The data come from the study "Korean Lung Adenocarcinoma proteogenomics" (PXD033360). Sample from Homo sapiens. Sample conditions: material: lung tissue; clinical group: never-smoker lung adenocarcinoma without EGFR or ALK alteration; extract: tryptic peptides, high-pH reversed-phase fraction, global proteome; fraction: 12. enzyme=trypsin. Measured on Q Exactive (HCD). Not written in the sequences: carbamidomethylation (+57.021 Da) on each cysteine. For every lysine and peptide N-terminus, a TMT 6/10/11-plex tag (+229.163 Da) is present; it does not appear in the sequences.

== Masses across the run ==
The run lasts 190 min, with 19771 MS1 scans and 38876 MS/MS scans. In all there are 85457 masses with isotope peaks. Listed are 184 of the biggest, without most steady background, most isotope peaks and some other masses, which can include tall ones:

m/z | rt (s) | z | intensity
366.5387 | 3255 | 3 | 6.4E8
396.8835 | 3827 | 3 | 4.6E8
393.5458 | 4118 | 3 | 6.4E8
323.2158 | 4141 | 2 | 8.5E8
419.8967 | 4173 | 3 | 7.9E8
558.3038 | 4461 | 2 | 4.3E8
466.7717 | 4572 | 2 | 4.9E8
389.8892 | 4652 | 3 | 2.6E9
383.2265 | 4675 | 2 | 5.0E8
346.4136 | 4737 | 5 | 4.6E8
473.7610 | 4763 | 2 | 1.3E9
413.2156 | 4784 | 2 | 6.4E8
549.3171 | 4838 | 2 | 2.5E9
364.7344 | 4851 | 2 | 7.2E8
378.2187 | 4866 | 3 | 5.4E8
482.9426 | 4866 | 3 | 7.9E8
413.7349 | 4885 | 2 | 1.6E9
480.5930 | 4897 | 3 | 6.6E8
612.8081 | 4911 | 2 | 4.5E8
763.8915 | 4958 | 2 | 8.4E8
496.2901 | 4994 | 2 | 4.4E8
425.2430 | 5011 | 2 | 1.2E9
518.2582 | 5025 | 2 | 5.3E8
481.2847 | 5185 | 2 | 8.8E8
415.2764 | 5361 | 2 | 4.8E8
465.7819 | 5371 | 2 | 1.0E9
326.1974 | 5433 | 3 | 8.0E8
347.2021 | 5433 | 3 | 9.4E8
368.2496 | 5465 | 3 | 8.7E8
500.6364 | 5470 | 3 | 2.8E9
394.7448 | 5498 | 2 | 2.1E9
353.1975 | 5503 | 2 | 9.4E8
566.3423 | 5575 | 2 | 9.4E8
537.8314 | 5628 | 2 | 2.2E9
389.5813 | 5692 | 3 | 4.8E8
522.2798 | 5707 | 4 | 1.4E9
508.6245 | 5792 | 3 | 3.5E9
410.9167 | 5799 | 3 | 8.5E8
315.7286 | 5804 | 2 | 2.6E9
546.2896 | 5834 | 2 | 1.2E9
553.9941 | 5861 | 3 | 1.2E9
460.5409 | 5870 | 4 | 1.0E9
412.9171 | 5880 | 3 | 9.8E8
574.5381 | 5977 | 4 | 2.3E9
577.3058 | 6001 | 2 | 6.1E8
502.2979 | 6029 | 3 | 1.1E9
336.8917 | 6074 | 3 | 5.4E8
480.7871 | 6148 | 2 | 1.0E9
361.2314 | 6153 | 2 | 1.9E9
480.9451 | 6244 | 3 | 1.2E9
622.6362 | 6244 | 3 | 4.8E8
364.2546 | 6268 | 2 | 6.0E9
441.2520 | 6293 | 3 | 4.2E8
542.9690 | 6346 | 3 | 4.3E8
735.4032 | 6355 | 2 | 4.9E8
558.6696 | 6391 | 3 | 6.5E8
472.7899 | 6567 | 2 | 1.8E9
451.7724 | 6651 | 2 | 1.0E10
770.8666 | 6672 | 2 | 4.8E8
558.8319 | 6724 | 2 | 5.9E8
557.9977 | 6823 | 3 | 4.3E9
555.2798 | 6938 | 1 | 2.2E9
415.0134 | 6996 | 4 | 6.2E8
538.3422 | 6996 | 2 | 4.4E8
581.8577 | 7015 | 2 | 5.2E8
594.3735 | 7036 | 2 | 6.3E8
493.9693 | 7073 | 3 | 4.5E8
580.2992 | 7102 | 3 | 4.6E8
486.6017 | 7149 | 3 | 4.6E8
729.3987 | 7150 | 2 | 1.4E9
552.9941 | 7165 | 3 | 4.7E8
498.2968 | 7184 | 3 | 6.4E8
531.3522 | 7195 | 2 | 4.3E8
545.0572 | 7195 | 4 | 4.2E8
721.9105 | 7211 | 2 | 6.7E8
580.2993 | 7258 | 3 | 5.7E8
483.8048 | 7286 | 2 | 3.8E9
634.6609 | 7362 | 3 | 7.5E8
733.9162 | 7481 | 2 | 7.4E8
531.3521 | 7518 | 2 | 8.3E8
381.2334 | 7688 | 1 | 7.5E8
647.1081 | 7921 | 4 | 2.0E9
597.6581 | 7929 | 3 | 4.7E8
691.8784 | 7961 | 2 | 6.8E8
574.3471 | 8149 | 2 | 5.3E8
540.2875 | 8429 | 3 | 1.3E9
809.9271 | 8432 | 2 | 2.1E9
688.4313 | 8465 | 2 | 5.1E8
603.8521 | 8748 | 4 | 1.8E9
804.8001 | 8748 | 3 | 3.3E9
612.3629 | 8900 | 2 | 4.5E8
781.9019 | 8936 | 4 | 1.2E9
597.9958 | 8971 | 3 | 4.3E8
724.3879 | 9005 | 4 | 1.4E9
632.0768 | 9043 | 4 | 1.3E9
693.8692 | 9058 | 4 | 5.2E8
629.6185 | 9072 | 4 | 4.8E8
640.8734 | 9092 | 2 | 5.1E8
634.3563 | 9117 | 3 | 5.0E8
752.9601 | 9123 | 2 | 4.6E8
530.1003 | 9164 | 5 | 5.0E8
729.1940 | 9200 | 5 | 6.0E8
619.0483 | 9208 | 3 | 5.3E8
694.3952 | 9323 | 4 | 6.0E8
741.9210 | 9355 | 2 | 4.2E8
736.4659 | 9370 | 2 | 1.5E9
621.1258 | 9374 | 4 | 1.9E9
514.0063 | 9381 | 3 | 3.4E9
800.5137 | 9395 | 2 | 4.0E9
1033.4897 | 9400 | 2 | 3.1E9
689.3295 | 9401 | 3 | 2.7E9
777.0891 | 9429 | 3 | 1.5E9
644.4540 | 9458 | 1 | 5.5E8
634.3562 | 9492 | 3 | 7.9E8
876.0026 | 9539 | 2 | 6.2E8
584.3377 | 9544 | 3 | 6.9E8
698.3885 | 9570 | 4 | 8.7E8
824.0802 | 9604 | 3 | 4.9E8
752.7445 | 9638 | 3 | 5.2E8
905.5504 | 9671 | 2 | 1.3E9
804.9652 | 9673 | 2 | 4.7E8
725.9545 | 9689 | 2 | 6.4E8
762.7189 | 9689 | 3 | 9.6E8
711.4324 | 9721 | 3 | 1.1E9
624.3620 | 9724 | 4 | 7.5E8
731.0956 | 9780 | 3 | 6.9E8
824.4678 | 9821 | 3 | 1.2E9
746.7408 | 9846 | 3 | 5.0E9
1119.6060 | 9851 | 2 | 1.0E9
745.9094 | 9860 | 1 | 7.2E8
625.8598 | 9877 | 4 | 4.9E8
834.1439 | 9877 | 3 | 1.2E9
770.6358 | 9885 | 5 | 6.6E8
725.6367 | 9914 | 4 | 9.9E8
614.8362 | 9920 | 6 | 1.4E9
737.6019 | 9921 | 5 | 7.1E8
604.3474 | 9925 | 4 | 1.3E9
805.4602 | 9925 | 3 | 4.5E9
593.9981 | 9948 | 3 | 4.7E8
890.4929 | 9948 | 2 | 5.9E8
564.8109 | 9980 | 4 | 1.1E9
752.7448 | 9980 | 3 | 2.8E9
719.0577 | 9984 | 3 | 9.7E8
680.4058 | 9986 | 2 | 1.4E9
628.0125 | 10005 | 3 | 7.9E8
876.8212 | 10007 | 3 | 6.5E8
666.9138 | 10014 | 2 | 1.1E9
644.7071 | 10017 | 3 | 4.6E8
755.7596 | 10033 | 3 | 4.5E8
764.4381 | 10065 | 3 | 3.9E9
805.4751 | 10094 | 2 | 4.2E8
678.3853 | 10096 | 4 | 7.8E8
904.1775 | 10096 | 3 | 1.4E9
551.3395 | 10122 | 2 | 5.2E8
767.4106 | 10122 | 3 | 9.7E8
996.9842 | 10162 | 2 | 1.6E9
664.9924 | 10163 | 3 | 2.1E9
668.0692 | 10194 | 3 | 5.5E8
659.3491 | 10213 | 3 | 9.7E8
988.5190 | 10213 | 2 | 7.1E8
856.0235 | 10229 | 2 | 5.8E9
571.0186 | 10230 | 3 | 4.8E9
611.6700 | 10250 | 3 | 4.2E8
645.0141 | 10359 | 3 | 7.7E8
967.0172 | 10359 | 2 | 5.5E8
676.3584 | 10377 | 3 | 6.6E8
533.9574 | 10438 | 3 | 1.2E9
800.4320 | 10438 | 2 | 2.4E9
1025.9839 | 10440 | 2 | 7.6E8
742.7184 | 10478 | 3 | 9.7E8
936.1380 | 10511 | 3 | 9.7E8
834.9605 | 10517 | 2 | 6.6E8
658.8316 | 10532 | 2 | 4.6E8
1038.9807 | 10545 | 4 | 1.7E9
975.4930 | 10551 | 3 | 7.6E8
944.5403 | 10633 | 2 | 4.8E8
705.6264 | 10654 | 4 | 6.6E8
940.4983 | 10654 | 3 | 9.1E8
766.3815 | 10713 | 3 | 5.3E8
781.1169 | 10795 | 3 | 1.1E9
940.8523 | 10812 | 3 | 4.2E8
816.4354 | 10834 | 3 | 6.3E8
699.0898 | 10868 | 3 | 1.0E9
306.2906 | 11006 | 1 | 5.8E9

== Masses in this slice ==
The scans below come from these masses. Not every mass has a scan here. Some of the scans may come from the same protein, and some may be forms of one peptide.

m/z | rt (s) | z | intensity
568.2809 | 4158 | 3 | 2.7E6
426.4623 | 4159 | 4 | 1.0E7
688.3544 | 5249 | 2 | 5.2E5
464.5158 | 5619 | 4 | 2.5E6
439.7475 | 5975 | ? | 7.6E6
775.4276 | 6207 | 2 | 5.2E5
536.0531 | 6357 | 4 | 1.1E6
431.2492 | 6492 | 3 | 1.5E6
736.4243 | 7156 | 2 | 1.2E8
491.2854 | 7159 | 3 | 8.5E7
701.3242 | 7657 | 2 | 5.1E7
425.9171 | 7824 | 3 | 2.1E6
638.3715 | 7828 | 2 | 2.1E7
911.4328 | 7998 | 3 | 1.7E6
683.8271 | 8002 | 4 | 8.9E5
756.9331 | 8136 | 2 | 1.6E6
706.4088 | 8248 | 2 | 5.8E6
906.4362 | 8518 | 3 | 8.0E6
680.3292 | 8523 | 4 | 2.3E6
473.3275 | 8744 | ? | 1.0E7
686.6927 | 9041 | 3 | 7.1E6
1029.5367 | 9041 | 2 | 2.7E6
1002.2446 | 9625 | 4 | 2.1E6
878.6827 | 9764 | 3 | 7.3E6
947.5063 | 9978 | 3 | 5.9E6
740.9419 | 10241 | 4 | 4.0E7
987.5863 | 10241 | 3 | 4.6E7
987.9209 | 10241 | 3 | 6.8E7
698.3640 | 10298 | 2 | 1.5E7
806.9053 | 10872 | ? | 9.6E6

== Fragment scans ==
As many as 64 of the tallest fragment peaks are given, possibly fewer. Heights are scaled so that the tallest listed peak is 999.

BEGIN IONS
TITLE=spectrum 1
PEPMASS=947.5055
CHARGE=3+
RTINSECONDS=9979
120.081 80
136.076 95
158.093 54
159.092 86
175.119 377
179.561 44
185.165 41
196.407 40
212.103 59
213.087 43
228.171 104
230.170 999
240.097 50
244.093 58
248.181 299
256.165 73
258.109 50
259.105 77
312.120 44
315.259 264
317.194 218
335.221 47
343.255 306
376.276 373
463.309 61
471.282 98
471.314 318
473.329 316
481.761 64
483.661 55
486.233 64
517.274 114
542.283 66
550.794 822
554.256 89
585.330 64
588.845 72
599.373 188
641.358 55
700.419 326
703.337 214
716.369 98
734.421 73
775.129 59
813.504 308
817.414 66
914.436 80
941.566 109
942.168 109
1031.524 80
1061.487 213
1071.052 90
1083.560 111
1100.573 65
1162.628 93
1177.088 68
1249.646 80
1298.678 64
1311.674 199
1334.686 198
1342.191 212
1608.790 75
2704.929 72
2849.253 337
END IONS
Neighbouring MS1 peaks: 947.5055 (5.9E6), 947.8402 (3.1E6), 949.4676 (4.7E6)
Proposed sequence: LQQTLQQEQSVLDQLRGEAEAAR
Probability correct: 99%
Protein: Plectin (PLEC, Q15149)
Ion assignments: y1-NH3 = 158.093 | y1 = 175.119 | intact tag = 230.170 | int. QE-H2O = 240.097 | int. DQ = 244.093 | int. QE = 258.109 | a1 = 315.259 | y3 = 317.194 | b1 = 343.255 | b2 = 471.314 | y5 = 517.274 | y10-NH3++ = 542.283 | y10++ = 550.794 | b3 = 599.373 | b4 = 700.419 | y7 = 703.337 | b5 = 813.504 | b6 = 941.566 | y19++ = 1071.052 | y10-NH3 = 1083.560 | y10 = 1100.573 | b18++ = 1162.628 | y21-NH3++ = 1177.088 | y22++ = 1249.646 | y12-NH3 = 1311.674

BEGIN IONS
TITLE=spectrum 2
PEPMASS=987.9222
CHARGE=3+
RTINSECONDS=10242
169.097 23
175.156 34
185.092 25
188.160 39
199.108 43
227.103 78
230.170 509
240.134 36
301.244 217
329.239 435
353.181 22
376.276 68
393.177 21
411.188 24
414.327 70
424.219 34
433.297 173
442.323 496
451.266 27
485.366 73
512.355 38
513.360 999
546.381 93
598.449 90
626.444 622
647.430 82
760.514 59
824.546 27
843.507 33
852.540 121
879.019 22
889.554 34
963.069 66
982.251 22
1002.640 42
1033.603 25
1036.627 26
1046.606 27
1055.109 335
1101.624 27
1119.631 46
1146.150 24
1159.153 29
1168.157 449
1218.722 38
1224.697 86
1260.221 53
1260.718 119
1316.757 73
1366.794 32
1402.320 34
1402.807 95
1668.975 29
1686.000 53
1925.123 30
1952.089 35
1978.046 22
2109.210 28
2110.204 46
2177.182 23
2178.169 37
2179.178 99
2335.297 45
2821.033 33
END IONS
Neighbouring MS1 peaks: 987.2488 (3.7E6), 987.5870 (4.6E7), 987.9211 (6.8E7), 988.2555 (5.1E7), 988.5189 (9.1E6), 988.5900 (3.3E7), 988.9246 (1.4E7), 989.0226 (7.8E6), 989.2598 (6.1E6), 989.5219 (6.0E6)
Proposed sequence: VLALPEPSPAAPTLRSELELTLGK selected as M+1
Probability correct: 99%
Protein: Plectin (PLEC, Q15149)
Ion assignments: int. PA = 169.097 | int. PS = 185.092 | int. PT = 199.108 | int. PE = 227.103 | intact tag = 230.170 | int. PAA = 240.134 | a1 = 301.244 | b1 = 329.239 | int. PSPA = 353.181 | y1 = 376.276 | int. PEPS = 411.188 | a2 = 414.327 | int. PSPAA = 424.219 | y2 = 433.297 | b2 = 442.323 | a3 = 485.366 | b3 = 513.360 | y3 = 546.381 | a4 = 598.449 | b4 = 626.444 | y4 = 647.430 | y5 = 760.514 | a6 = 824.546 | y13++ = 843.507 | b6 = 852.540 | y14++ = 879.019 | y6 = 889.554 | y16++ = 963.069 | y7 = 1002.640 | b8 = 1036.627 | y18-NH3++ = 1046.606 | y18++ = 1055.109 | y19++ = 1119.631 | y20-H2O++ = 1159.153 | y20++ = 1168.157 | y9 = 1218.722 | y21++ = 1224.697 | y22++ = 1260.221 | y22++ M+1 = 1260.718 | y23++ = 1316.757 | y13-NH3 = 1668.975 | y13 = 1686.000 | y16 = 1925.123 | y18 = 2109.210 | y18 M+1 = 2110.204 | y20 = 2335.297

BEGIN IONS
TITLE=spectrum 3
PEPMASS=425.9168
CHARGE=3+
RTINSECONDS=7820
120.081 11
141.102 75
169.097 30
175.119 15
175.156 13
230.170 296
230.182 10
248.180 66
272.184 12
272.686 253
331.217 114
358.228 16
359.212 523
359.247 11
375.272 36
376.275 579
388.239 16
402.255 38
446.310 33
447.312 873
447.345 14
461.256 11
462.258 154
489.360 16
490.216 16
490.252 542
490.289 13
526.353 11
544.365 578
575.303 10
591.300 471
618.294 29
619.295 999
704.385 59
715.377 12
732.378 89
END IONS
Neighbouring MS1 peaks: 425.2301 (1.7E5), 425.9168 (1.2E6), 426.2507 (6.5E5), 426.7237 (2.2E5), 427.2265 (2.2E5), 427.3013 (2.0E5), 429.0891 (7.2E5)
Proposed sequence: EMELPAK
Probability correct: 99%
Protein: Plectin (PLEC, Q15149)
Ion assignments: int. PA-CO = 141.102 | int. PA = 169.097 | intact tag = 230.170 | y3++ = 272.686 | a1 = 331.217 | b1 = 359.212 | y1-NH3 = 359.247 | y1 = 376.275 | y2 = 447.312 | a2 = 462.258 | b2 = 490.252 | y3-H2O = 526.353 | y3 = 544.365 | a3 = 591.300 | b3 = 619.295 | a4 = 704.385 | b4 = 732.378

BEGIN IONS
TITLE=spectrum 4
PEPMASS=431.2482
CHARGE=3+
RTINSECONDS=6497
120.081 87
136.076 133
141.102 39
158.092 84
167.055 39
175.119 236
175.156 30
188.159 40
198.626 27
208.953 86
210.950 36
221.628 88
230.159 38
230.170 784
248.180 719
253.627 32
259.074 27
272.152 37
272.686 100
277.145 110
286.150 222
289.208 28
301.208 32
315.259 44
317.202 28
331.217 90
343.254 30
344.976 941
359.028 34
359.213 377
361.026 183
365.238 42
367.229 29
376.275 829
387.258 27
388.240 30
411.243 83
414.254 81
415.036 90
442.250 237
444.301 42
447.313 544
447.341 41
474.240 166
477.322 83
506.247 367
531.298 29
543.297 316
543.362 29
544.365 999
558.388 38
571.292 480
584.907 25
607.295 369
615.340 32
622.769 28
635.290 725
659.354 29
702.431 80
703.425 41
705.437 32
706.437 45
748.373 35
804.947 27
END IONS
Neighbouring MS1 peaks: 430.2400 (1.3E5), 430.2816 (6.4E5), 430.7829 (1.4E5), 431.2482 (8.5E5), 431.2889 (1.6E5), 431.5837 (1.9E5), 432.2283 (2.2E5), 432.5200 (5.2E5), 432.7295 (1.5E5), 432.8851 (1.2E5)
Compared with scan 3, the neutral mass is about 15.99 Da heavier. The peaks in common include that scan's b1, y1, y2, y3 and y3++. Shifted by that mass: that scan's b2 to 506.247, b3 to 635.290, b4 to 748.373.
Proposed sequence: EM[+15.9949]ELPAK
Probability correct: 98%
Protein: Plectin (PLEC, Q15149)
Ion assignments: intact tag = 230.170 | y3++ = 272.686 | a1 = 331.217 | b1 = 359.213 | y1 = 376.275 | b2-CH4SO = 442.250 | y2 = 447.313 | b2 = 506.247 | y3 = 544.365 | b3-CH4SO = 571.292 | a3 = 607.295 | b3 = 635.290 | b4 = 748.373

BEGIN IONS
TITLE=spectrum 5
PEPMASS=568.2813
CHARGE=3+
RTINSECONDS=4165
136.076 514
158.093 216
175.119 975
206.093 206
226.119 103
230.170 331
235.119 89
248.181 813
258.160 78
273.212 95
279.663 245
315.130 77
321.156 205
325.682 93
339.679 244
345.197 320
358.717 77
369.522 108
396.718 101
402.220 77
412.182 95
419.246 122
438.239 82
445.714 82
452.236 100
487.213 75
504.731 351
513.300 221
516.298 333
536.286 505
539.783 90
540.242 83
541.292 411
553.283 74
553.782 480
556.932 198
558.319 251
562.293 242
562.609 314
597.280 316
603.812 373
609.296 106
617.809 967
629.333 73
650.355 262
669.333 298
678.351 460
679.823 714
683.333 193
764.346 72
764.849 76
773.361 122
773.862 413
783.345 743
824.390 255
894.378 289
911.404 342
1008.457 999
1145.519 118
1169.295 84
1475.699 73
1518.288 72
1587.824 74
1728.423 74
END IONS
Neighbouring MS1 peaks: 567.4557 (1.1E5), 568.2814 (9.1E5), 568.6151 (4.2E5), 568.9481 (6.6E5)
Proposed sequence: DGRHPQGEQMYR
Probability correct: 99%
Protein: Plectin (PLEC, Q15149)
Ion assignments: imm. Y = 136.076 | y1-NH3 = 158.093 | y1 = 175.119 | int. PQ = 226.119 | intact tag = 230.170 | int. HP = 235.119 | b3++ = 279.663 | int. QGE = 315.130 | y2-NH3 = 321.156 | b4-NH3++ = 339.679 | b1 = 345.197 | b5++ = 396.718 | b2 = 402.220 | int. PQGE = 412.182 | b6-NH3++ = 452.236 | y8++ = 504.731 | int. PQGEQ = 540.242 | b3-NH3 = 541.292 | b8++ = 553.782 | b3 = 558.319 | precursor-NH3+++ = 562.609 | y4 = 597.280 | b9-NH3++ = 609.296 | b9++ = 617.809 | b4-NH3 = 678.351 | y11++ = 679.823 | b10++ = 683.333 | y6 = 783.345 | y7-NH3 = 894.378 | y7 = 911.404 | y8 = 1008.457 | y9 = 1145.519

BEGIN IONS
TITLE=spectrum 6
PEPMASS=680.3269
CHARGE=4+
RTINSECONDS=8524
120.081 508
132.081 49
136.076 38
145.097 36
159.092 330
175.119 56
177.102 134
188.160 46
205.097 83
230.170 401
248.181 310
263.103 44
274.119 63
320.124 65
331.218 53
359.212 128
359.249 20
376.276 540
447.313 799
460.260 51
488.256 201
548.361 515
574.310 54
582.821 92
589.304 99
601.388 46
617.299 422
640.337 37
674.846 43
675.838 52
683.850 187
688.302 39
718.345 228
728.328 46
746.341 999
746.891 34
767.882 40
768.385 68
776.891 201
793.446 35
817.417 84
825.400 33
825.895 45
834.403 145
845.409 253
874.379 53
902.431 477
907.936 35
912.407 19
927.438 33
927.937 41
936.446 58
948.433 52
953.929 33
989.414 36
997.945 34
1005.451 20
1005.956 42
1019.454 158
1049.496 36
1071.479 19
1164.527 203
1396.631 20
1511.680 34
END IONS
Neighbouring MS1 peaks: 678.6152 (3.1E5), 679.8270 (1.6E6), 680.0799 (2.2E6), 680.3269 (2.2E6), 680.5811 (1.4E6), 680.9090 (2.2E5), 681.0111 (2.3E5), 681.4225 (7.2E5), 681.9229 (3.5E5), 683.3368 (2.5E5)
Proposed sequence: EEEEVGFDWSDRNTNMTAK selected as M+2
Probability correct: 99%
Protein: Plectin (PLEC, Q15149)
Ion assignments: imm. F = 120.081 | imm. W = 159.092 | int. GF-CO = 177.102 | int. GF = 205.097 | intact tag = 230.170 | int. FD = 263.103 | int. WS = 274.119 | int. GFD = 320.124 | a1 = 331.218 | b1 = 359.212 | y1-NH3 = 359.249 | y1 = 376.276 | y2 = 447.313 | a2 = 460.260 | b2 = 488.256 | y3 = 548.361 | y8-NH3++ = 574.310 | y8++ = 582.821 | a3 = 589.304 | b3 = 617.299 | y9++ = 640.337 | y10-H2O++ = 674.846 | y10++ = 683.850 | a4 = 718.345 | b4-H2O = 728.328 | b4 = 746.341 | y11-H2O++ = 767.882 | y11-H2O++ M+1 = 768.385 | y11++ = 776.891 | y5 = 793.446 | a5 = 817.417 | y12-H2O++ = 825.400 | y12-NH3++ = 825.895 | y12++ = 834.403 | b5 = 845.409 | b6 = 902.431 | y13++ = 907.936 | y14-H2O++ = 927.438 | y14-NH3++ = 927.937 | y14++ = 936.446 | b15++ = 1019.454 | b7 = 1049.496 | b8 = 1164.527

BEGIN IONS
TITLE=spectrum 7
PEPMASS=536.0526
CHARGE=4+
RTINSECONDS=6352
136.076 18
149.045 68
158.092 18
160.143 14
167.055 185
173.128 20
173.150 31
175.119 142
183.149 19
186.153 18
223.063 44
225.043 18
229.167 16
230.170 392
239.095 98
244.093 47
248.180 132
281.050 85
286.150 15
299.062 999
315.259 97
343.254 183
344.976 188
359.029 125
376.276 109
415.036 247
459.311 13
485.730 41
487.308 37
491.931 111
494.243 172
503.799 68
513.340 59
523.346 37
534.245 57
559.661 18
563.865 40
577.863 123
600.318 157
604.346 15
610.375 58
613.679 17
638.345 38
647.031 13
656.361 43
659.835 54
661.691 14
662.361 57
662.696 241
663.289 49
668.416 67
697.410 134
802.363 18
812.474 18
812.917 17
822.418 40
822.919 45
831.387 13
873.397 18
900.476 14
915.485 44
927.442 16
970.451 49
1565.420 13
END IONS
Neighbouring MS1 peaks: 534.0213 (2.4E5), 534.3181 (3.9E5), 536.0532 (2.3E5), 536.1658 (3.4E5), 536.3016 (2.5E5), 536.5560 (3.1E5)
Proposed sequence: LPLDKEPARECAQR
Probability correct: 99%
Protein: Plectin (PLEC, Q15149)
Ion assignments: y1-NH3 = 158.092 | y1 = 175.119 | intact tag = 230.170 | y2-NH3 = 286.150 | a1 = 315.259 | b1 = 343.254 | y8-NH3++ = 485.730 | y10+++ = 491.931 | y8++ = 494.243 | b5++ = 513.340 | y4 = 534.245 | b6++ = 577.863 | y13+++ = 600.318 | b12+++ = 613.679 | b13+++ = 656.361 | y5 = 663.289 | b4 = 668.416 | y6-NH3 = 802.363 | int. PLDKE = 812.474 | y7-NH3 = 873.397 | y8-NH3 = 970.451

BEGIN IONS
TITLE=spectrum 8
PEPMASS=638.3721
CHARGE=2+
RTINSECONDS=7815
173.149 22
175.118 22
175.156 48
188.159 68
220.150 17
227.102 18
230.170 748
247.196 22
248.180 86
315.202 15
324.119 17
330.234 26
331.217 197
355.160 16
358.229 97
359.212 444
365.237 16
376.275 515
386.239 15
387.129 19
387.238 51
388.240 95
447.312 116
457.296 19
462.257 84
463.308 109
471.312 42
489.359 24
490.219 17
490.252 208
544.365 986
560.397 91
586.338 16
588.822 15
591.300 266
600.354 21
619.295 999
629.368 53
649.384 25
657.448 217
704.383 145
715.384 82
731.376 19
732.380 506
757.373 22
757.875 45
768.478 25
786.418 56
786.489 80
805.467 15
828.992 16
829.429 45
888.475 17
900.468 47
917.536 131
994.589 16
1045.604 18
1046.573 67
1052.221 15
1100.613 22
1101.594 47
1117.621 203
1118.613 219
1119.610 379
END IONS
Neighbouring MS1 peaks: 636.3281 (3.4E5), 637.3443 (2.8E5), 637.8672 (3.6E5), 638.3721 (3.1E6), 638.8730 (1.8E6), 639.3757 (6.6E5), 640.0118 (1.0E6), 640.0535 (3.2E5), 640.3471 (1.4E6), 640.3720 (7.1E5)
Same neutral mass as scan 3, in a different charge state and at about the same time. The peaks in common include that scan's b1, b2, b3, b4, y1, y2 and y3.
Proposed sequence: EMELPAK
Probability correct: 99%
Protein: Plectin (PLEC, Q15149)
Ion assignments: intact tag = 230.170 | a1 = 331.217 | b1 = 359.212 | y1 = 376.275 | y2 = 447.312 | a2 = 462.257 | b2 = 490.252 | y3 = 544.365 | a3 = 591.300 | b3 = 619.295 | precursor-H2O++ = 629.368 | y4 = 657.448 | a4 = 704.383 | b4 = 732.380 | y5-H2O = 768.478 | y5 = 786.489 | b5 = 829.429 | b6 = 900.468 | y6 = 917.536

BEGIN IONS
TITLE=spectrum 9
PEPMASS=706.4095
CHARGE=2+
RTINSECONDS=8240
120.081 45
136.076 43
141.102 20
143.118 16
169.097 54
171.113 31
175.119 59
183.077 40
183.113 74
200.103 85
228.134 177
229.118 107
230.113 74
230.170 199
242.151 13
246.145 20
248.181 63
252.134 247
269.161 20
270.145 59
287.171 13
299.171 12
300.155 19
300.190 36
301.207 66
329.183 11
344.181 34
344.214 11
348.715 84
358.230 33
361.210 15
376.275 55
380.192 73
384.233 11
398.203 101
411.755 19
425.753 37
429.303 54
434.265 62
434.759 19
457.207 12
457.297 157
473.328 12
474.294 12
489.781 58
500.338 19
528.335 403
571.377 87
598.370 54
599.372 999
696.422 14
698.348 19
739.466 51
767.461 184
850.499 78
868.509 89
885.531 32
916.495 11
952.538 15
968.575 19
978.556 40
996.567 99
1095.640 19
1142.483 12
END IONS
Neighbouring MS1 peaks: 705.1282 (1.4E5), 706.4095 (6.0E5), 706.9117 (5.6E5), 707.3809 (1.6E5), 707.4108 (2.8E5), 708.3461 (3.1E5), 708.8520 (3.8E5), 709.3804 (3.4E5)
Proposed sequence: AGVAAPATQVAQV
Probability correct: 99%
Protein: Plectin (PLEC, Q15149)
Ion assignments: int. AP-CO = 141.102 | int. VA-CO = 143.118 | int. AP = 169.097 | int. VA = 171.113 | int. AQ = 200.103 | y2-H2O = 228.134 | y2-NH3 = 229.118 | int. TQ = 230.113 | intact tag = 230.170 | int. VAA = 242.151 | y2 = 246.145 | int. PAT-H2O = 252.134 | int. PAT = 270.145 | y3-H2O = 299.171 | y3-NH3 = 300.155 | b1 = 301.207 | int. TQV = 329.183 | b2 = 358.230 | int. PATQ = 398.203 | a3 = 429.303 | b3 = 457.297 | a4 = 500.338 | b4 = 528.335 | a5 = 571.377 | b5 = 599.372 | b6 = 696.422 | a7 = 739.466 | b7 = 767.461 | b8-H2O = 850.499 | b8 = 868.509 | a9 = 968.575 | b9-H2O = 978.556 | b9 = 996.567 | b10 = 1095.640

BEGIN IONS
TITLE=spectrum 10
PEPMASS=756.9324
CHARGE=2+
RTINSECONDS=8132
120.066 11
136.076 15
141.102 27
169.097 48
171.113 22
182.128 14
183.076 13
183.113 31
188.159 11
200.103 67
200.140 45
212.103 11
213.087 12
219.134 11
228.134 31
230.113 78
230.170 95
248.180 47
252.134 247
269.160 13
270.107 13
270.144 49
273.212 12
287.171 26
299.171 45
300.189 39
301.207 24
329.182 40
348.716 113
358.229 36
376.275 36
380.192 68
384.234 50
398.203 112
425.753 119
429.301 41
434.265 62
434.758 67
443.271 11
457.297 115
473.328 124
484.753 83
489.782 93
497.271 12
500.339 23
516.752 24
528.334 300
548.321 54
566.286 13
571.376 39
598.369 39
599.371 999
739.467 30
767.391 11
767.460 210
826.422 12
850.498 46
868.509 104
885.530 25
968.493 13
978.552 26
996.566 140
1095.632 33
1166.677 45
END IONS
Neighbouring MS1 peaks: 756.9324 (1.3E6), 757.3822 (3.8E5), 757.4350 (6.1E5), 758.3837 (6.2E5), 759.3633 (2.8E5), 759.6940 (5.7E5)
Against scan 9, this peptide measures about 101.05 Da heavier. Shared peaks include scan 9's b2, b3, b4, b5, b7, b8, b9 and b10.
Proposed sequence: AGVAAPATQVAQVT
Probability correct: 99%
Protein: Plectin (PLEC, Q15149)
Ion assignments: y1 = 120.066 | int. AP-CO = 141.102 | int. AP = 169.097 | int. VA = 171.113 | int. AQ = 200.103 | int. QV-CO = 200.140 | int. TQ-H2O = 212.103 | y2 = 219.134 | int. QV = 228.134 | int. TQ = 230.113 | intact tag = 230.170 | int. PAT-H2O = 252.134 | int. PAT = 270.144 | a1 = 273.212 | int. QVA = 299.171 | b1 = 301.207 | y3-H2O = 329.182 | b2 = 358.229 | int. PATQ = 398.203 | a3 = 429.301 | b3 = 457.297 | int. PATQV = 497.271 | a4 = 500.339 | b4 = 528.334 | a5 = 571.376 | b5 = 599.371 | a7 = 739.467 | b7 = 767.460 | b8-H2O = 850.498 | b8 = 868.509 | b9-H2O = 978.552 | b9 = 996.566 | b10 = 1095.632 | b11 = 1166.677

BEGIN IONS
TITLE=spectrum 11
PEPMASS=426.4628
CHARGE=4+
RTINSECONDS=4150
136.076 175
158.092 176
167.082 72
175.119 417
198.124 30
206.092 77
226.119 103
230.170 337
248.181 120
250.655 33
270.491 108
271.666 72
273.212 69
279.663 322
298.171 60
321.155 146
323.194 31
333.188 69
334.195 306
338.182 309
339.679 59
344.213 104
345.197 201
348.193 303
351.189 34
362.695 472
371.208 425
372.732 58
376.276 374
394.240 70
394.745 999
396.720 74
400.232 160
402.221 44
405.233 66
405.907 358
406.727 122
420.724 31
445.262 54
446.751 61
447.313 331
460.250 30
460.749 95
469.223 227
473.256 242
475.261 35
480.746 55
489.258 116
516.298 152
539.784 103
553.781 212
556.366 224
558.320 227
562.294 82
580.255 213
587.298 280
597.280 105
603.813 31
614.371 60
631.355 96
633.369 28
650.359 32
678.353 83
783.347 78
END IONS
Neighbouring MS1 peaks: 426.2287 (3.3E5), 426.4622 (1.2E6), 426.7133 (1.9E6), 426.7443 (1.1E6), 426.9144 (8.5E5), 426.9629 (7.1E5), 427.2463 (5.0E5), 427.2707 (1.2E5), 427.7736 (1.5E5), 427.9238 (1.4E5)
Same neutral mass as scan 5, in a different charge state and at about the same time. Recurring here: scan 5's b2, b3, b3++, b5++, b8++, y1, y4 and y6.
Proposed sequence: DGRHPQGEQMYR
Probability correct: 99%
Protein: Plectin (PLEC, Q15149)
Ion assignments: imm. Y = 136.076 | y1-NH3 = 158.092 | y1 = 175.119 | intact tag = 230.170 | b3++ = 279.663 | y2-NH3 = 321.155 | y2 = 338.182 | b4-NH3++ = 339.679 | b1 = 345.197 | b4++ = 348.193 | int. GRH = 351.189 | b5++ = 396.720 | b2 = 402.221 | b6++ = 460.749 | y3 = 469.223 | b7-NH3++ = 480.746 | b7++ = 489.258 | b8++ = 553.781 | b3 = 558.320 | y4-NH3 = 580.255 | y4 = 597.280 | b4-NH3 = 678.353 | y6 = 783.347

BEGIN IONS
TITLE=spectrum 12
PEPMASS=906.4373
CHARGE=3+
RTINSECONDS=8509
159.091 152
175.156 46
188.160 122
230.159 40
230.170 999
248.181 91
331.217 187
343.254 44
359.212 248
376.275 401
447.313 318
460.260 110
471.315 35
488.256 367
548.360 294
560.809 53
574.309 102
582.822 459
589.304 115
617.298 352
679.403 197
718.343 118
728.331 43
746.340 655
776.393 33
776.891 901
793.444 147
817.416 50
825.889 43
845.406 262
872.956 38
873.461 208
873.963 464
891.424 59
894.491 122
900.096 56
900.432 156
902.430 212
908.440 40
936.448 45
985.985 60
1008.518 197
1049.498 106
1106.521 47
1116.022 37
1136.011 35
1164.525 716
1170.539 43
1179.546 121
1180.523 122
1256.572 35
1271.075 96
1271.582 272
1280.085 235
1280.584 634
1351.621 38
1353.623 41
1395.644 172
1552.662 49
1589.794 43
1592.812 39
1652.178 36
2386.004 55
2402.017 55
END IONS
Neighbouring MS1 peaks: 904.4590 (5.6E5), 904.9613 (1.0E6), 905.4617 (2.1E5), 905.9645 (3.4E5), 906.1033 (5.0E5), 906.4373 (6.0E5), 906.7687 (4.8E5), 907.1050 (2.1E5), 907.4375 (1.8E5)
Proposed sequence: EEEEVGFDWSDRNTNMTAK selected as M+1
Probability correct: 99%
Protein: Plectin (PLEC, Q15149)
Ion assignments: imm. W = 159.091 | intact tag = 230.170 | a1 = 331.217 | b1 = 359.212 | y1 = 376.275 | y2 = 447.313 | a2 = 460.260 | b2 = 488.256 | y3 = 548.360 | y8-NH3++ = 574.309 | y8++ = 582.822 | a3 = 589.304 | b3 = 617.298 | y4 = 679.403 | a4 = 718.343 | b4-H2O = 728.331 | b4 = 746.340 | y11++ = 776.891 | y5 = 793.444 | a5 = 817.416 | y12-NH3++ = 825.889 | b5 = 845.406 | y6 = 894.491 | precursor-H2O+++ = 900.096 | precursor-NH3+++ = 900.432 | b6 = 902.430 | y14++ = 936.448 | y15++ = 985.985 | b7 = 1049.498 | y17-NH3++ = 1106.521 | b8 = 1164.525 | y18-H2O++ = 1170.539 | y18++ = 1179.546 | b11 = 1552.662

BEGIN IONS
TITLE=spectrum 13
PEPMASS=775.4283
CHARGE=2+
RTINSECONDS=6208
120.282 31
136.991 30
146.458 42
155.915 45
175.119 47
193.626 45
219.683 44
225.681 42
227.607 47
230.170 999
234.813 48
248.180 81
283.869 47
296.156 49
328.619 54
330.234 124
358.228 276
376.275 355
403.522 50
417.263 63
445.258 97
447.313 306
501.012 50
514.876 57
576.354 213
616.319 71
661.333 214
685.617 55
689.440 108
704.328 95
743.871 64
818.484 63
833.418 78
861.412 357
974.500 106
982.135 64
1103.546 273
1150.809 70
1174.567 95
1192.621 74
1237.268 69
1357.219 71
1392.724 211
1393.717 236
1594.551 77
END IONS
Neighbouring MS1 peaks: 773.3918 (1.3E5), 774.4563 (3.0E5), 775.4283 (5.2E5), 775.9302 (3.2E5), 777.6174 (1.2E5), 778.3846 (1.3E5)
Proposed sequence: QSSEAEIQ[+0.9840]AK
Probability correct: 99%
Protein: Plectin (PLEC, Q15149)
Ion assignments: intact tag = 230.170 | a1 = 330.234 | b1 = 358.228 | y1 = 376.275 | a2 = 417.263 | b2 = 445.258 | y2 = 447.313 | y3 = 576.354 | b4 = 661.333 | y4 = 689.440 | y5 = 818.484 | a6 = 833.418 | b6 = 861.412 | b7 = 974.500 | b8 = 1103.546 | b9 = 1174.567 | y9 = 1192.621

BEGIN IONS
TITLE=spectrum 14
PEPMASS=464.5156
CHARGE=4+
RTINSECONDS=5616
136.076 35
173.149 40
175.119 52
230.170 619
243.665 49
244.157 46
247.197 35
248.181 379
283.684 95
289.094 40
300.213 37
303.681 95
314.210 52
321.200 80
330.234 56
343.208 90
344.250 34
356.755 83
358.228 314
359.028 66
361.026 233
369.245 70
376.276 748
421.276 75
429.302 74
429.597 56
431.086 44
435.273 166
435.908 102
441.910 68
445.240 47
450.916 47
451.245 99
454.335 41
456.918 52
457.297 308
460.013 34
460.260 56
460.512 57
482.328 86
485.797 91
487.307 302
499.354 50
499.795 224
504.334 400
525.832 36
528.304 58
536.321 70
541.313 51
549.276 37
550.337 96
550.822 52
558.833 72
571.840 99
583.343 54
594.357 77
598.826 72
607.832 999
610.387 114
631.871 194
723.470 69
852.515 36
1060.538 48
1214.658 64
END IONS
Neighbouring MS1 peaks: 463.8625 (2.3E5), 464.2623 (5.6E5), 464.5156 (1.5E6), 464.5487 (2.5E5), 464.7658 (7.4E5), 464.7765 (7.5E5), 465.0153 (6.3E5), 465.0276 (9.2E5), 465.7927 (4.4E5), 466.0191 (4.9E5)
Proposed sequence: RLQLEETDHQK
Probability correct: 99%
Protein: Plectin (PLEC, Q15149)
Ion assignments: intact tag = 230.170 | y2-NH3++ = 244.157 | b3++ = 314.210 | y3++ = 321.200 | y1 = 376.276 | b5++ = 435.273 | b9+++ = 451.245 | precursor-H2O++++ = 460.013 | precursor-NH3++++ = 460.260 | precursor-NH3++++ M+1 = 460.512 | b2-NH3 = 482.328 | y2-NH3 = 487.307 | b2 = 499.354 | b6++ = 499.795 | y2 = 504.334 | b7-H2O++ = 541.313 | y7-H2O++ = 549.276 | b8-H2O++ = 598.826 | b8++ = 607.832 | b3-NH3 = 610.387 | b4-NH3 = 723.470 | b5-NH3 = 852.515 | b8 = 1214.658

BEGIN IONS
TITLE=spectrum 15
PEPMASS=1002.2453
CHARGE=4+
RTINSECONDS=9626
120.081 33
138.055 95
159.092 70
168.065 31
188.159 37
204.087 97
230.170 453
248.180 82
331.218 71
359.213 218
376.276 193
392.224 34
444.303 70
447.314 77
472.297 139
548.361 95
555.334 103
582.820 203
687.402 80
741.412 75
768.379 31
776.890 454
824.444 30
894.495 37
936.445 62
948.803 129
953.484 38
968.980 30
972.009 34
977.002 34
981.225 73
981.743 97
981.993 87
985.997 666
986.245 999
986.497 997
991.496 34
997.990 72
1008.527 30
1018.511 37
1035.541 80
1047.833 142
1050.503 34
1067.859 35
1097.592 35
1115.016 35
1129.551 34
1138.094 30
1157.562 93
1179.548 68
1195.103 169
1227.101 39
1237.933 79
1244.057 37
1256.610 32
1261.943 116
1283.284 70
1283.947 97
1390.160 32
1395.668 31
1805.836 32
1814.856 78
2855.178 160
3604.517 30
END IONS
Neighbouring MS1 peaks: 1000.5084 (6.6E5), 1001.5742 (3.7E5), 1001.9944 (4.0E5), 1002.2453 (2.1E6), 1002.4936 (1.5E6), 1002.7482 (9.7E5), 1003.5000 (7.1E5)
Proposed sequence: ELM[+15.9949]WLNEKEEEEVGFDWSDRNTNMTAK selected as M+1
Probability correct: 95%
Protein: Plectin (PLEC, Q15149)
Ion assignments: imm. F = 120.081 | imm. W = 159.092 | intact tag = 230.170 | a1 = 331.218 | b1 = 359.213 | y1 = 376.276 | a2 = 444.303 | y2 = 447.314 | b2 = 472.297 | y3 = 548.361 | b3-CH4SO = 555.334 | y8++ = 582.820 | b4-CH4SO = 741.412 | y11-NH3++ = 768.379 | y11++ = 776.890 | b9++ = 824.444 | y6 = 894.495 | y14++ = 936.445 | y20+++ = 948.803 | b11++ = 953.484 | precursor-CH4SO++++ = 985.997 | precursor-CH4SO++++ M+1 = 986.245 | precursor-CH4SO++++ M+2 = 986.497 | y7 = 1008.527 | y16++ = 1050.503 | y17++ = 1115.016 | y24+++ = 1129.551 | y18++ = 1179.548 | b16++ = 1227.101 | y19++ = 1244.057 | y13 = 1814.856

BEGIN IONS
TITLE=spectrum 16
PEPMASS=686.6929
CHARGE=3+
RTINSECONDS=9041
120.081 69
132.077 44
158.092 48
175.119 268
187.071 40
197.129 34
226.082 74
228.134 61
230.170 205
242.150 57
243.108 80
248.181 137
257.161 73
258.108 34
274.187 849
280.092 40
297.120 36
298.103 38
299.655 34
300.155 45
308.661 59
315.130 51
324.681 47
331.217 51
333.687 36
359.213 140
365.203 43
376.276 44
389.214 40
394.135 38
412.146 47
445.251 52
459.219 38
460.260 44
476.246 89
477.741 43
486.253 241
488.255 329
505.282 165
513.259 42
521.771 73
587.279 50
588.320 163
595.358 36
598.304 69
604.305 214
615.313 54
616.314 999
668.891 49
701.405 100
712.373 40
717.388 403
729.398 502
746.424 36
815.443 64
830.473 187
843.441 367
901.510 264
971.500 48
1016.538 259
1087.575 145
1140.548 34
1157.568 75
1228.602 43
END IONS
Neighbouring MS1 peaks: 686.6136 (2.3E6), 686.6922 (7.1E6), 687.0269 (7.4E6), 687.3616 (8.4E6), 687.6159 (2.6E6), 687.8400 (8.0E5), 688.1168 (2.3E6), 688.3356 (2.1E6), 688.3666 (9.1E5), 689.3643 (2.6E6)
Proposed sequence: EEQLNQADALLQSDVR
Probability correct: 99%
Protein: Plectin (PLEC, Q15149)
Ion assignments: y1-NH3 = 158.092 | y1 = 175.119 | int. AD = 187.071 | int. LN = 228.134 | intact tag = 230.170 | int. QL = 242.150 | int. NQ = 243.108 | y2-NH3 = 257.161 | int. EQ = 258.108 | y2 = 274.187 | int. DAL = 300.155 | int. QAD = 315.130 | a1 = 331.217 | b1 = 359.213 | y3 = 389.214 | y4-NH3 = 459.219 | a2 = 460.260 | y4 = 476.246 | b2 = 488.255 | y5-NH3 = 587.279 | a3 = 588.320 | b3-H2O = 598.304 | y5 = 604.305 | b3 = 616.314 | a4 = 701.405 | b4-NH3 = 712.373 | y6 = 717.388 | b4 = 729.398 | a5 = 815.443 | y7 = 830.473 | b5 = 843.441 | y8 = 901.510 | b6 = 971.500 | y9 = 1016.538 | y10 = 1087.575 | b8 = 1157.568 | b9 = 1228.602

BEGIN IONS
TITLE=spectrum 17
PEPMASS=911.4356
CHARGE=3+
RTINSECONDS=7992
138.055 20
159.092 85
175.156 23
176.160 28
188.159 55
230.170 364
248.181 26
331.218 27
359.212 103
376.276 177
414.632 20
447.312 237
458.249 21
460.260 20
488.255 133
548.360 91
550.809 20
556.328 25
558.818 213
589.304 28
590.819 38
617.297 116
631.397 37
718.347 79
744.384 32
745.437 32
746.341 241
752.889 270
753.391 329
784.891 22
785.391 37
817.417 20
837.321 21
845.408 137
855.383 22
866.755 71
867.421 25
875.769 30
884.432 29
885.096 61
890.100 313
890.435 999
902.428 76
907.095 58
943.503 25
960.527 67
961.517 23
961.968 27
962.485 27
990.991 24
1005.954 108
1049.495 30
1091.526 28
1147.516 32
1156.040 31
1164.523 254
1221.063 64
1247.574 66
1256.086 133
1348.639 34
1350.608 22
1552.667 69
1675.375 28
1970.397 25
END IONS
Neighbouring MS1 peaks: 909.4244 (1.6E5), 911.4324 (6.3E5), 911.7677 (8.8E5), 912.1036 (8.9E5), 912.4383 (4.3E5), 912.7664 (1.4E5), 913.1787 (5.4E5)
Proposed sequence: EEEEVGFDWSDRNTNM[+15.9949]TAK
Probability correct: 99%
Protein: Plectin (PLEC, Q15149)
Ion assignments: imm. W = 159.092 | intact tag = 230.170 | a1 = 331.218 | b1 = 359.212 | y1 = 376.276 | y2 = 447.312 | a2 = 460.260 | b2 = 488.255 | y3 = 548.360 | y8-CH4SO++ = 558.818 | a3 = 589.304 | y8++ = 590.819 | b3 = 617.297 | y4-CH4SO = 631.397 | a4 = 718.347 | y5-CH4SO = 745.437 | b4 = 746.341 | y11-CH4SO++ = 752.889 | y11-CH4SO++ M+1 = 753.391 | y11++ = 784.891 | y11++ M+1 = 785.391 | a5 = 817.417 | b5 = 845.408 | precursor-CH4SO+++ = 890.100 | b6 = 902.428 | y7-CH4SO = 960.527 | b7 = 1049.495 | b8 = 1164.523 | b9 = 1350.608 | b11 = 1552.667

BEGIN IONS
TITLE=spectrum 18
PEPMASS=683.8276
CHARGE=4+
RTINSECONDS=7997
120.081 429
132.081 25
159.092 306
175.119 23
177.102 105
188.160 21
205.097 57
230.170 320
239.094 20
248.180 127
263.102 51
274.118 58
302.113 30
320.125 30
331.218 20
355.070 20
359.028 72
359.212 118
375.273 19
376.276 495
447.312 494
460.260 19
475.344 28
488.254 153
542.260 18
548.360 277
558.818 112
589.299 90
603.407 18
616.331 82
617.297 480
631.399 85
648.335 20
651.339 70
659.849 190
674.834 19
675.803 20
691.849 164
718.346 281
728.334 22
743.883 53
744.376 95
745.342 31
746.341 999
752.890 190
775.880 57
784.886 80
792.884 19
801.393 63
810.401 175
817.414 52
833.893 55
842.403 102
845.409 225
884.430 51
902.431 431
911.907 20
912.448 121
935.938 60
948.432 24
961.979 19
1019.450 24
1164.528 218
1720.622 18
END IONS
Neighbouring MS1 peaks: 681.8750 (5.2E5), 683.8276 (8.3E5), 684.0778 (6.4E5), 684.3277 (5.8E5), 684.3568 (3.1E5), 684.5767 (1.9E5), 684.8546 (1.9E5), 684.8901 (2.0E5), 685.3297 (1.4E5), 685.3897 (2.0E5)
Same neutral mass as scan 17, at another charge and at about the same time. Recurring here: scan 17's b4, b5, b6, b8, y1, y2, y3 and y11++.
Proposed sequence: EEEEVGFDWSDRNTNM[+15.9949]TAK
Probability correct: 99%
Protein: Plectin (PLEC, Q15149)
Ion assignments: imm. F = 120.081 | imm. W = 159.092 | int. GF-CO = 177.102 | int. GF = 205.097 | intact tag = 230.170 | int. FD = 263.102 | int. WS = 274.118 | int. DW = 302.113 | int. GFD = 320.125 | a1 = 331.218 | b1 = 359.212 | y1 = 376.276 | y2 = 447.312 | a2 = 460.260 | b2 = 488.254 | y3 = 548.360 | a3 = 589.299 | y9-CH4SO++ = 616.331 | b3 = 617.297 | y4-CH4SO = 631.399 | y9++ = 648.335 | y10-CH4SO++ = 659.849 | y10++ = 691.849 | a4 = 718.346 | b4-H2O = 728.334 | b4 = 746.341 | y11-CH4SO++ = 752.890 | y11-H2O++ = 775.880 | y11++ = 784.886 | y12-CH4SO++ = 810.401 | a5 = 817.414 | y12-NH3++ = 833.893 | y12++ = 842.403 | b5 = 845.409 | b6 = 902.431 | b13++ = 911.907 | y14-NH3++ = 935.938 | b15++ = 1019.450 | b8 = 1164.528

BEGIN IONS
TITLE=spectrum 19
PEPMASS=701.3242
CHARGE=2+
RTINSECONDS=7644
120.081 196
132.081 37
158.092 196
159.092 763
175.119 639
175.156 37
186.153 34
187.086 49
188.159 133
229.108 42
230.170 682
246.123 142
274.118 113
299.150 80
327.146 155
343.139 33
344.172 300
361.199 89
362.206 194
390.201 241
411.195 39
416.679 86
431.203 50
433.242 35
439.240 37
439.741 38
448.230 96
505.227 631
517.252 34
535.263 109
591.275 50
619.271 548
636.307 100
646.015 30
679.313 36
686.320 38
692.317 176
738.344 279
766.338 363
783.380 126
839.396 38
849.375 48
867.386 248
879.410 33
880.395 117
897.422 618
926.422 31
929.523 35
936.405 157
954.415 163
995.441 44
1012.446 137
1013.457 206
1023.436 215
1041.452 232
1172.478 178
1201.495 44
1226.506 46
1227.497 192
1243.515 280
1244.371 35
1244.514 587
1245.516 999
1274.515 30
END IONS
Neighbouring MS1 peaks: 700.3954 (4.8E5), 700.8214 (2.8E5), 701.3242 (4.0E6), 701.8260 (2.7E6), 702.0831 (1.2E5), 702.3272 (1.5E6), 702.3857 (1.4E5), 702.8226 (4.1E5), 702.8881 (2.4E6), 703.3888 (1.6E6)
Proposed sequence: CDNFTSSWR
Probability correct: 99%
Protein: Plectin (PLEC, Q15149)
Ion assignments: imm. F = 120.081 | y1-NH3 = 158.092 | imm. W = 159.092 | y1 = 175.119 | intact tag = 230.170 | int. SW-CO = 246.123 | int. SW = 274.118 | y2-NH3 = 344.172 | y2 = 361.199 | a1 = 362.206 | b1 = 390.201 | y3-NH3 = 431.203 | y3 = 448.230 | b2 = 505.227 | y4-H2O = 517.252 | y4 = 535.263 | a3 = 591.275 | b3 = 619.271 | y5 = 636.307 | precursor-H2O++ = 692.317 | a4 = 738.344 | b4 = 766.338 | y6 = 783.380 | a5 = 839.396 | b5-H2O = 849.375 | b5 = 867.386 | y7-H2O = 879.410 | y7-NH3 = 880.395 | y7 = 897.422 | a6 = 926.422 | b6-H2O = 936.405 | b6 = 954.415 | y8 = 1012.446 | a7 = 1013.457 | b7-H2O = 1023.436 | b7 = 1041.452

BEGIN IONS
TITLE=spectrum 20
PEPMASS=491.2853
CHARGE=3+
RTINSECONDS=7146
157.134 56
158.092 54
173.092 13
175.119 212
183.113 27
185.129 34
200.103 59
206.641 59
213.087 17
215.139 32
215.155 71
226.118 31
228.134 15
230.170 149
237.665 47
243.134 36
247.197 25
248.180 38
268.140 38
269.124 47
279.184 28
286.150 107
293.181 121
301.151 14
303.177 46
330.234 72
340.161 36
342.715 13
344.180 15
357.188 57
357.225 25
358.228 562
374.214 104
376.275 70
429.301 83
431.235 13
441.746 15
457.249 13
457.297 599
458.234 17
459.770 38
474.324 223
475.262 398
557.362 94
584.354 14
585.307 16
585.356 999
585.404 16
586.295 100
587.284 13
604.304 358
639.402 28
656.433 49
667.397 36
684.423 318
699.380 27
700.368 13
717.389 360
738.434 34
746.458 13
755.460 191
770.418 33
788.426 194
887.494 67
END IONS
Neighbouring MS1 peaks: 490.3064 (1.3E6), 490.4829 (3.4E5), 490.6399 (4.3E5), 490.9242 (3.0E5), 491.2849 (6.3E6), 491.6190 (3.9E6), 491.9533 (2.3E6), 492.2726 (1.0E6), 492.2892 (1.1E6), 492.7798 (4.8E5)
Proposed sequence: QVQVALETAQR
Probability correct: 99%
Protein: Plectin (PLEC, Q15149)
Ion assignments: int. AL-CO = 157.134 | y1-NH3 = 158.092 | int. TA = 173.092 | y1 = 175.119 | int. AL = 185.129 | int. AQ = 200.103 | int. LE-CO = 215.139 | int. VQ = 228.134 | intact tag = 230.170 | int. LE = 243.134 | y2-NH3 = 286.150 | int. TAQ = 301.151 | y2 = 303.177 | a1 = 330.234 | int. LET = 344.180 | y3-NH3 = 357.188 | b1 = 358.228 | y3 = 374.214 | a2 = 429.301 | y4-H2O = 457.249 | b2 = 457.297 | y4-NH3 = 458.234 | y4 = 475.262 | a3 = 557.362 | b3 = 585.356 | y5-H2O = 586.295 | y5 = 604.304 | a4 = 656.433 | b4-NH3 = 667.397 | b4 = 684.423 | y6-H2O = 699.380 | y6-NH3 = 700.368 | y6 = 717.389 | b5-NH3 = 738.434 | b5 = 755.460 | y7-H2O = 770.418 | y7 = 788.426 | y8 = 887.494

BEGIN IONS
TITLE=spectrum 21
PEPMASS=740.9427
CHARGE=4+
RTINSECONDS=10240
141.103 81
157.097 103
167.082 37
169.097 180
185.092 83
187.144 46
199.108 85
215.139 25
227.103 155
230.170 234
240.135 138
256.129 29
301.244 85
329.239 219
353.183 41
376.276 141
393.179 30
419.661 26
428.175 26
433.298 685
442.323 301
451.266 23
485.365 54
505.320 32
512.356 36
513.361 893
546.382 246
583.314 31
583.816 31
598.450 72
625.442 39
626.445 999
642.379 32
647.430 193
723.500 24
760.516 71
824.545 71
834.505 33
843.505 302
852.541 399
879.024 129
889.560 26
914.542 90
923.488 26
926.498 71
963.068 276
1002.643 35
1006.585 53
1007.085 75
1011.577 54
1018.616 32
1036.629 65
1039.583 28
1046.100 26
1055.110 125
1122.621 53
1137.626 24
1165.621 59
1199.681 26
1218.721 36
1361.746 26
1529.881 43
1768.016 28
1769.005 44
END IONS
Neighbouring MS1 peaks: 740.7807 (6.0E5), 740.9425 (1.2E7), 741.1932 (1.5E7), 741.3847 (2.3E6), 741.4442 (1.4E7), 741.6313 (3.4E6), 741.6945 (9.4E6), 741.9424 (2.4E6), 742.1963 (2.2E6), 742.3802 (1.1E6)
Proposed sequence: VLALPEPSPAAPTLRSELELTLGK
Probability correct: 99%
Protein: Plectin (PLEC, Q15149)
Ion assignments: int. PA-CO = 141.103 | int. PS-CO = 157.097 | int. PS-H2O = 167.082 | int. PA = 169.097 | int. PS = 185.092 | int. TL-CO = 187.144 | int. PT = 199.108 | int. TL = 215.139 | int. PE = 227.103 | intact tag = 230.170 | int. PAA = 240.135 | int. SPA = 256.129 | a1 = 301.244 | b1 = 329.239 | int. PSPA = 353.183 | y1 = 376.276 | y2 = 433.298 | b2 = 442.323 | a3 = 485.365 | b3 = 513.361 | y3 = 546.382 | a4 = 598.450 | b4 = 626.445 | y16+++ = 642.379 | y4 = 647.430 | b5 = 723.500 | y5 = 760.516 | a6 = 824.545 | y13-H2O++ = 834.505 | y13++ = 843.505 | b6 = 852.541 | y14++ = 879.024 | y6 = 889.560 | y15++ = 914.542 | y16++ = 963.068 | y7 = 1002.643 | y17++ = 1006.585 | y17++ M+1 = 1007.085 | b8-H2O = 1018.616 | b8 = 1036.629 | y18-H2O++ = 1046.100 | y18++ = 1055.110 | b21-NH3++ = 1199.681 | y9 = 1218.721

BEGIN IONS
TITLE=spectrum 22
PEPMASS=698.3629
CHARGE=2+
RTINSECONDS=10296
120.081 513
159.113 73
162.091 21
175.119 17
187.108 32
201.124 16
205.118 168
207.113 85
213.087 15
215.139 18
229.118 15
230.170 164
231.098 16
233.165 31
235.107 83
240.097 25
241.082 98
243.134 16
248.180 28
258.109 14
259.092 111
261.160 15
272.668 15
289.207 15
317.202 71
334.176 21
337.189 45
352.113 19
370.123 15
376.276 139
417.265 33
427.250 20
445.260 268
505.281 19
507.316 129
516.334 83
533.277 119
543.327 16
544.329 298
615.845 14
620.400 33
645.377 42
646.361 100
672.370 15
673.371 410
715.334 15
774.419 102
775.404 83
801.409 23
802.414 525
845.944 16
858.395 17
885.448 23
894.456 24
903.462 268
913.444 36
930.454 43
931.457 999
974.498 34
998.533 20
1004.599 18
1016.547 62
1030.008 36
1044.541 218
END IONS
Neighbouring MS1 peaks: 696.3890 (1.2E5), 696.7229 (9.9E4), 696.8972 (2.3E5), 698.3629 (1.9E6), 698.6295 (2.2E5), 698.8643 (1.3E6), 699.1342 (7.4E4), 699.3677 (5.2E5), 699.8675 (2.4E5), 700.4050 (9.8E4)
Proposed sequence: SQVEEELFSV
Probability correct: 99%
Protein: Plectin (PLEC, Q15149)
Ion assignments: imm. F = 120.081 | y2-H2O = 187.108 | int. VE-CO = 201.124 | y2 = 205.118 | int. FS-CO = 207.113 | int. EL-CO = 215.139 | int. VE = 229.118 | intact tag = 230.170 | int. EE-CO = 231.098 | int. LF-CO = 233.165 | int. FS = 235.107 | int. EE-H2O = 241.082 | int. EL = 243.134 | int. EE = 259.092 | int. LF = 261.160 | a1 = 289.207 | b1 = 317.202 | y3-H2O = 334.176 | a2 = 417.265 | b2-H2O = 427.250 | b2 = 445.260 | a3 = 516.334 | b3 = 544.329 | a4 = 645.377 | b4 = 673.371 | a5 = 774.419 | b5 = 802.414 | a6 = 903.462 | b6-H2O = 913.444 | b6 = 931.457 | a7 = 1016.547 | b7 = 1044.541

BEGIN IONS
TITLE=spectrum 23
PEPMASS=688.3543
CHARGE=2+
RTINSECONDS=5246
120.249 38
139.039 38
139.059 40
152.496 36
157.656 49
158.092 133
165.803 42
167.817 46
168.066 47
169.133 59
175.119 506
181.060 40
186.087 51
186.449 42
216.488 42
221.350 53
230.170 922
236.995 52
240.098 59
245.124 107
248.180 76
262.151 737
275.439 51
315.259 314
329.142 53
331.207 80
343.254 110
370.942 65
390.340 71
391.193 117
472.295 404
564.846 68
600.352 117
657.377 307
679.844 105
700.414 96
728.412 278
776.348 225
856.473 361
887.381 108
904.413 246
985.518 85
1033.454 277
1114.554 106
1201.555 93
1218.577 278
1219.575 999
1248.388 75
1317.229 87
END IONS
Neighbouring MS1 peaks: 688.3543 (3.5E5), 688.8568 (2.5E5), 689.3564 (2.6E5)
Proposed sequence: LEQGAQEESR
Probability correct: 99%
Protein: Plectin (PLEC, Q15149)
Ion assignments: y1-NH3 = 158.092 | y1 = 175.119 | int. QG = 186.087 | intact tag = 230.170 | y2-NH3 = 245.124 | y2 = 262.151 | a1 = 315.259 | int. AQE = 329.142 | b1 = 343.254 | y3 = 391.193 | b2 = 472.295 | b3 = 600.352 | b4 = 657.377 | precursor-NH3++ = 679.844 | a5 = 700.414 | b5 = 728.412 | y7 = 776.348 | b6 = 856.473 | y8-NH3 = 887.381 | y8 = 904.413 | b7 = 985.518 | y9 = 1033.454 | b8 = 1114.554

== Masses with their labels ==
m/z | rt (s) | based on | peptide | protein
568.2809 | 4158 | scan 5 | DGRHPQGEQMYR | PLEC
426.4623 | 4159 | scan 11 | DGRHPQGEQMYR | PLEC
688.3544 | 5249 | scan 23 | LEQGAQEESR | PLEC
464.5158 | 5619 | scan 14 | RLQLEETDHQK | PLEC
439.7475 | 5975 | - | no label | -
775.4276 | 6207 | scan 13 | QSSEAEIQ[+0.9840]AK | PLEC
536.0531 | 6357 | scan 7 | LPLDKEPARECAQR | PLEC
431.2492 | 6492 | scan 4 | EM[+15.9949]ELPAK | PLEC
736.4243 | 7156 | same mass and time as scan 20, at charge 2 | QVQVALETAQR | PLEC
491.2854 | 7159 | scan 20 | QVQVALETAQR | PLEC
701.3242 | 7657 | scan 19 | CDNFTSSWR | PLEC
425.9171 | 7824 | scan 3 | EMELPAK | PLEC
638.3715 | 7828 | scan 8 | EMELPAK | PLEC
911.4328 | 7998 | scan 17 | EEEEVGFDWSDRNTNM[+15.9949]TAK | PLEC
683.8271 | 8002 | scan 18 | EEEEVGFDWSDRNTNM[+15.9949]TAK | PLEC
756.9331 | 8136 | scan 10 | AGVAAPATQVAQVT | PLEC
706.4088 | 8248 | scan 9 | AGVAAPATQVAQV | PLEC
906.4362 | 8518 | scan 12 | EEEEVGFDWSDRNTNMTAK selected as M+1 | PLEC
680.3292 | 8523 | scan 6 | EEEEVGFDWSDRNTNMTAK selected as M+2 | PLEC
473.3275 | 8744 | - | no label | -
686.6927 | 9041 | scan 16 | EEQLNQADALLQSDVR | PLEC
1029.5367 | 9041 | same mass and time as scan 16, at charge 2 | EEQLNQADALLQSDVR | PLEC
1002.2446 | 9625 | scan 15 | ELM[+15.9949]WLNEKEEEEVGFDWSDRNTNMTAK selected as M+1 | PLEC
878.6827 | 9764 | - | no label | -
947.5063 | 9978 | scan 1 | LQQTLQQEQSVLDQLRGEAEAAR | PLEC
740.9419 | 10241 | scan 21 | VLALPEPSPAAPTLRSELELTLGK | PLEC
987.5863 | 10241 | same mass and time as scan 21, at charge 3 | VLALPEPSPAAPTLRSELELTLGK | PLEC
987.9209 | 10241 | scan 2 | VLALPEPSPAAPTLRSELELTLGK selected as M+1 | PLEC
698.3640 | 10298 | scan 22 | SQVEEELFSV | PLEC
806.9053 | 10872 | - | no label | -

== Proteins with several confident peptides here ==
- Scans 1, 2, 3, 4, 5, 6, 7, 8, 9, 10, 11, 12, 13, 14, 15, 16, 17, 18, 19, 20, 21, 22 and 23: 16 peptides of Plectin (PLEC, Q15149). These scans cover residues 317-325, 463-469, 546-561, 598-609, 631-644, 765-791, 1109-1118, 1146-1159, 1187-1210, 1564-1573, 1699-1709, 2202-2224, 2329-2339 and 2361-2370 of its 4684 residues.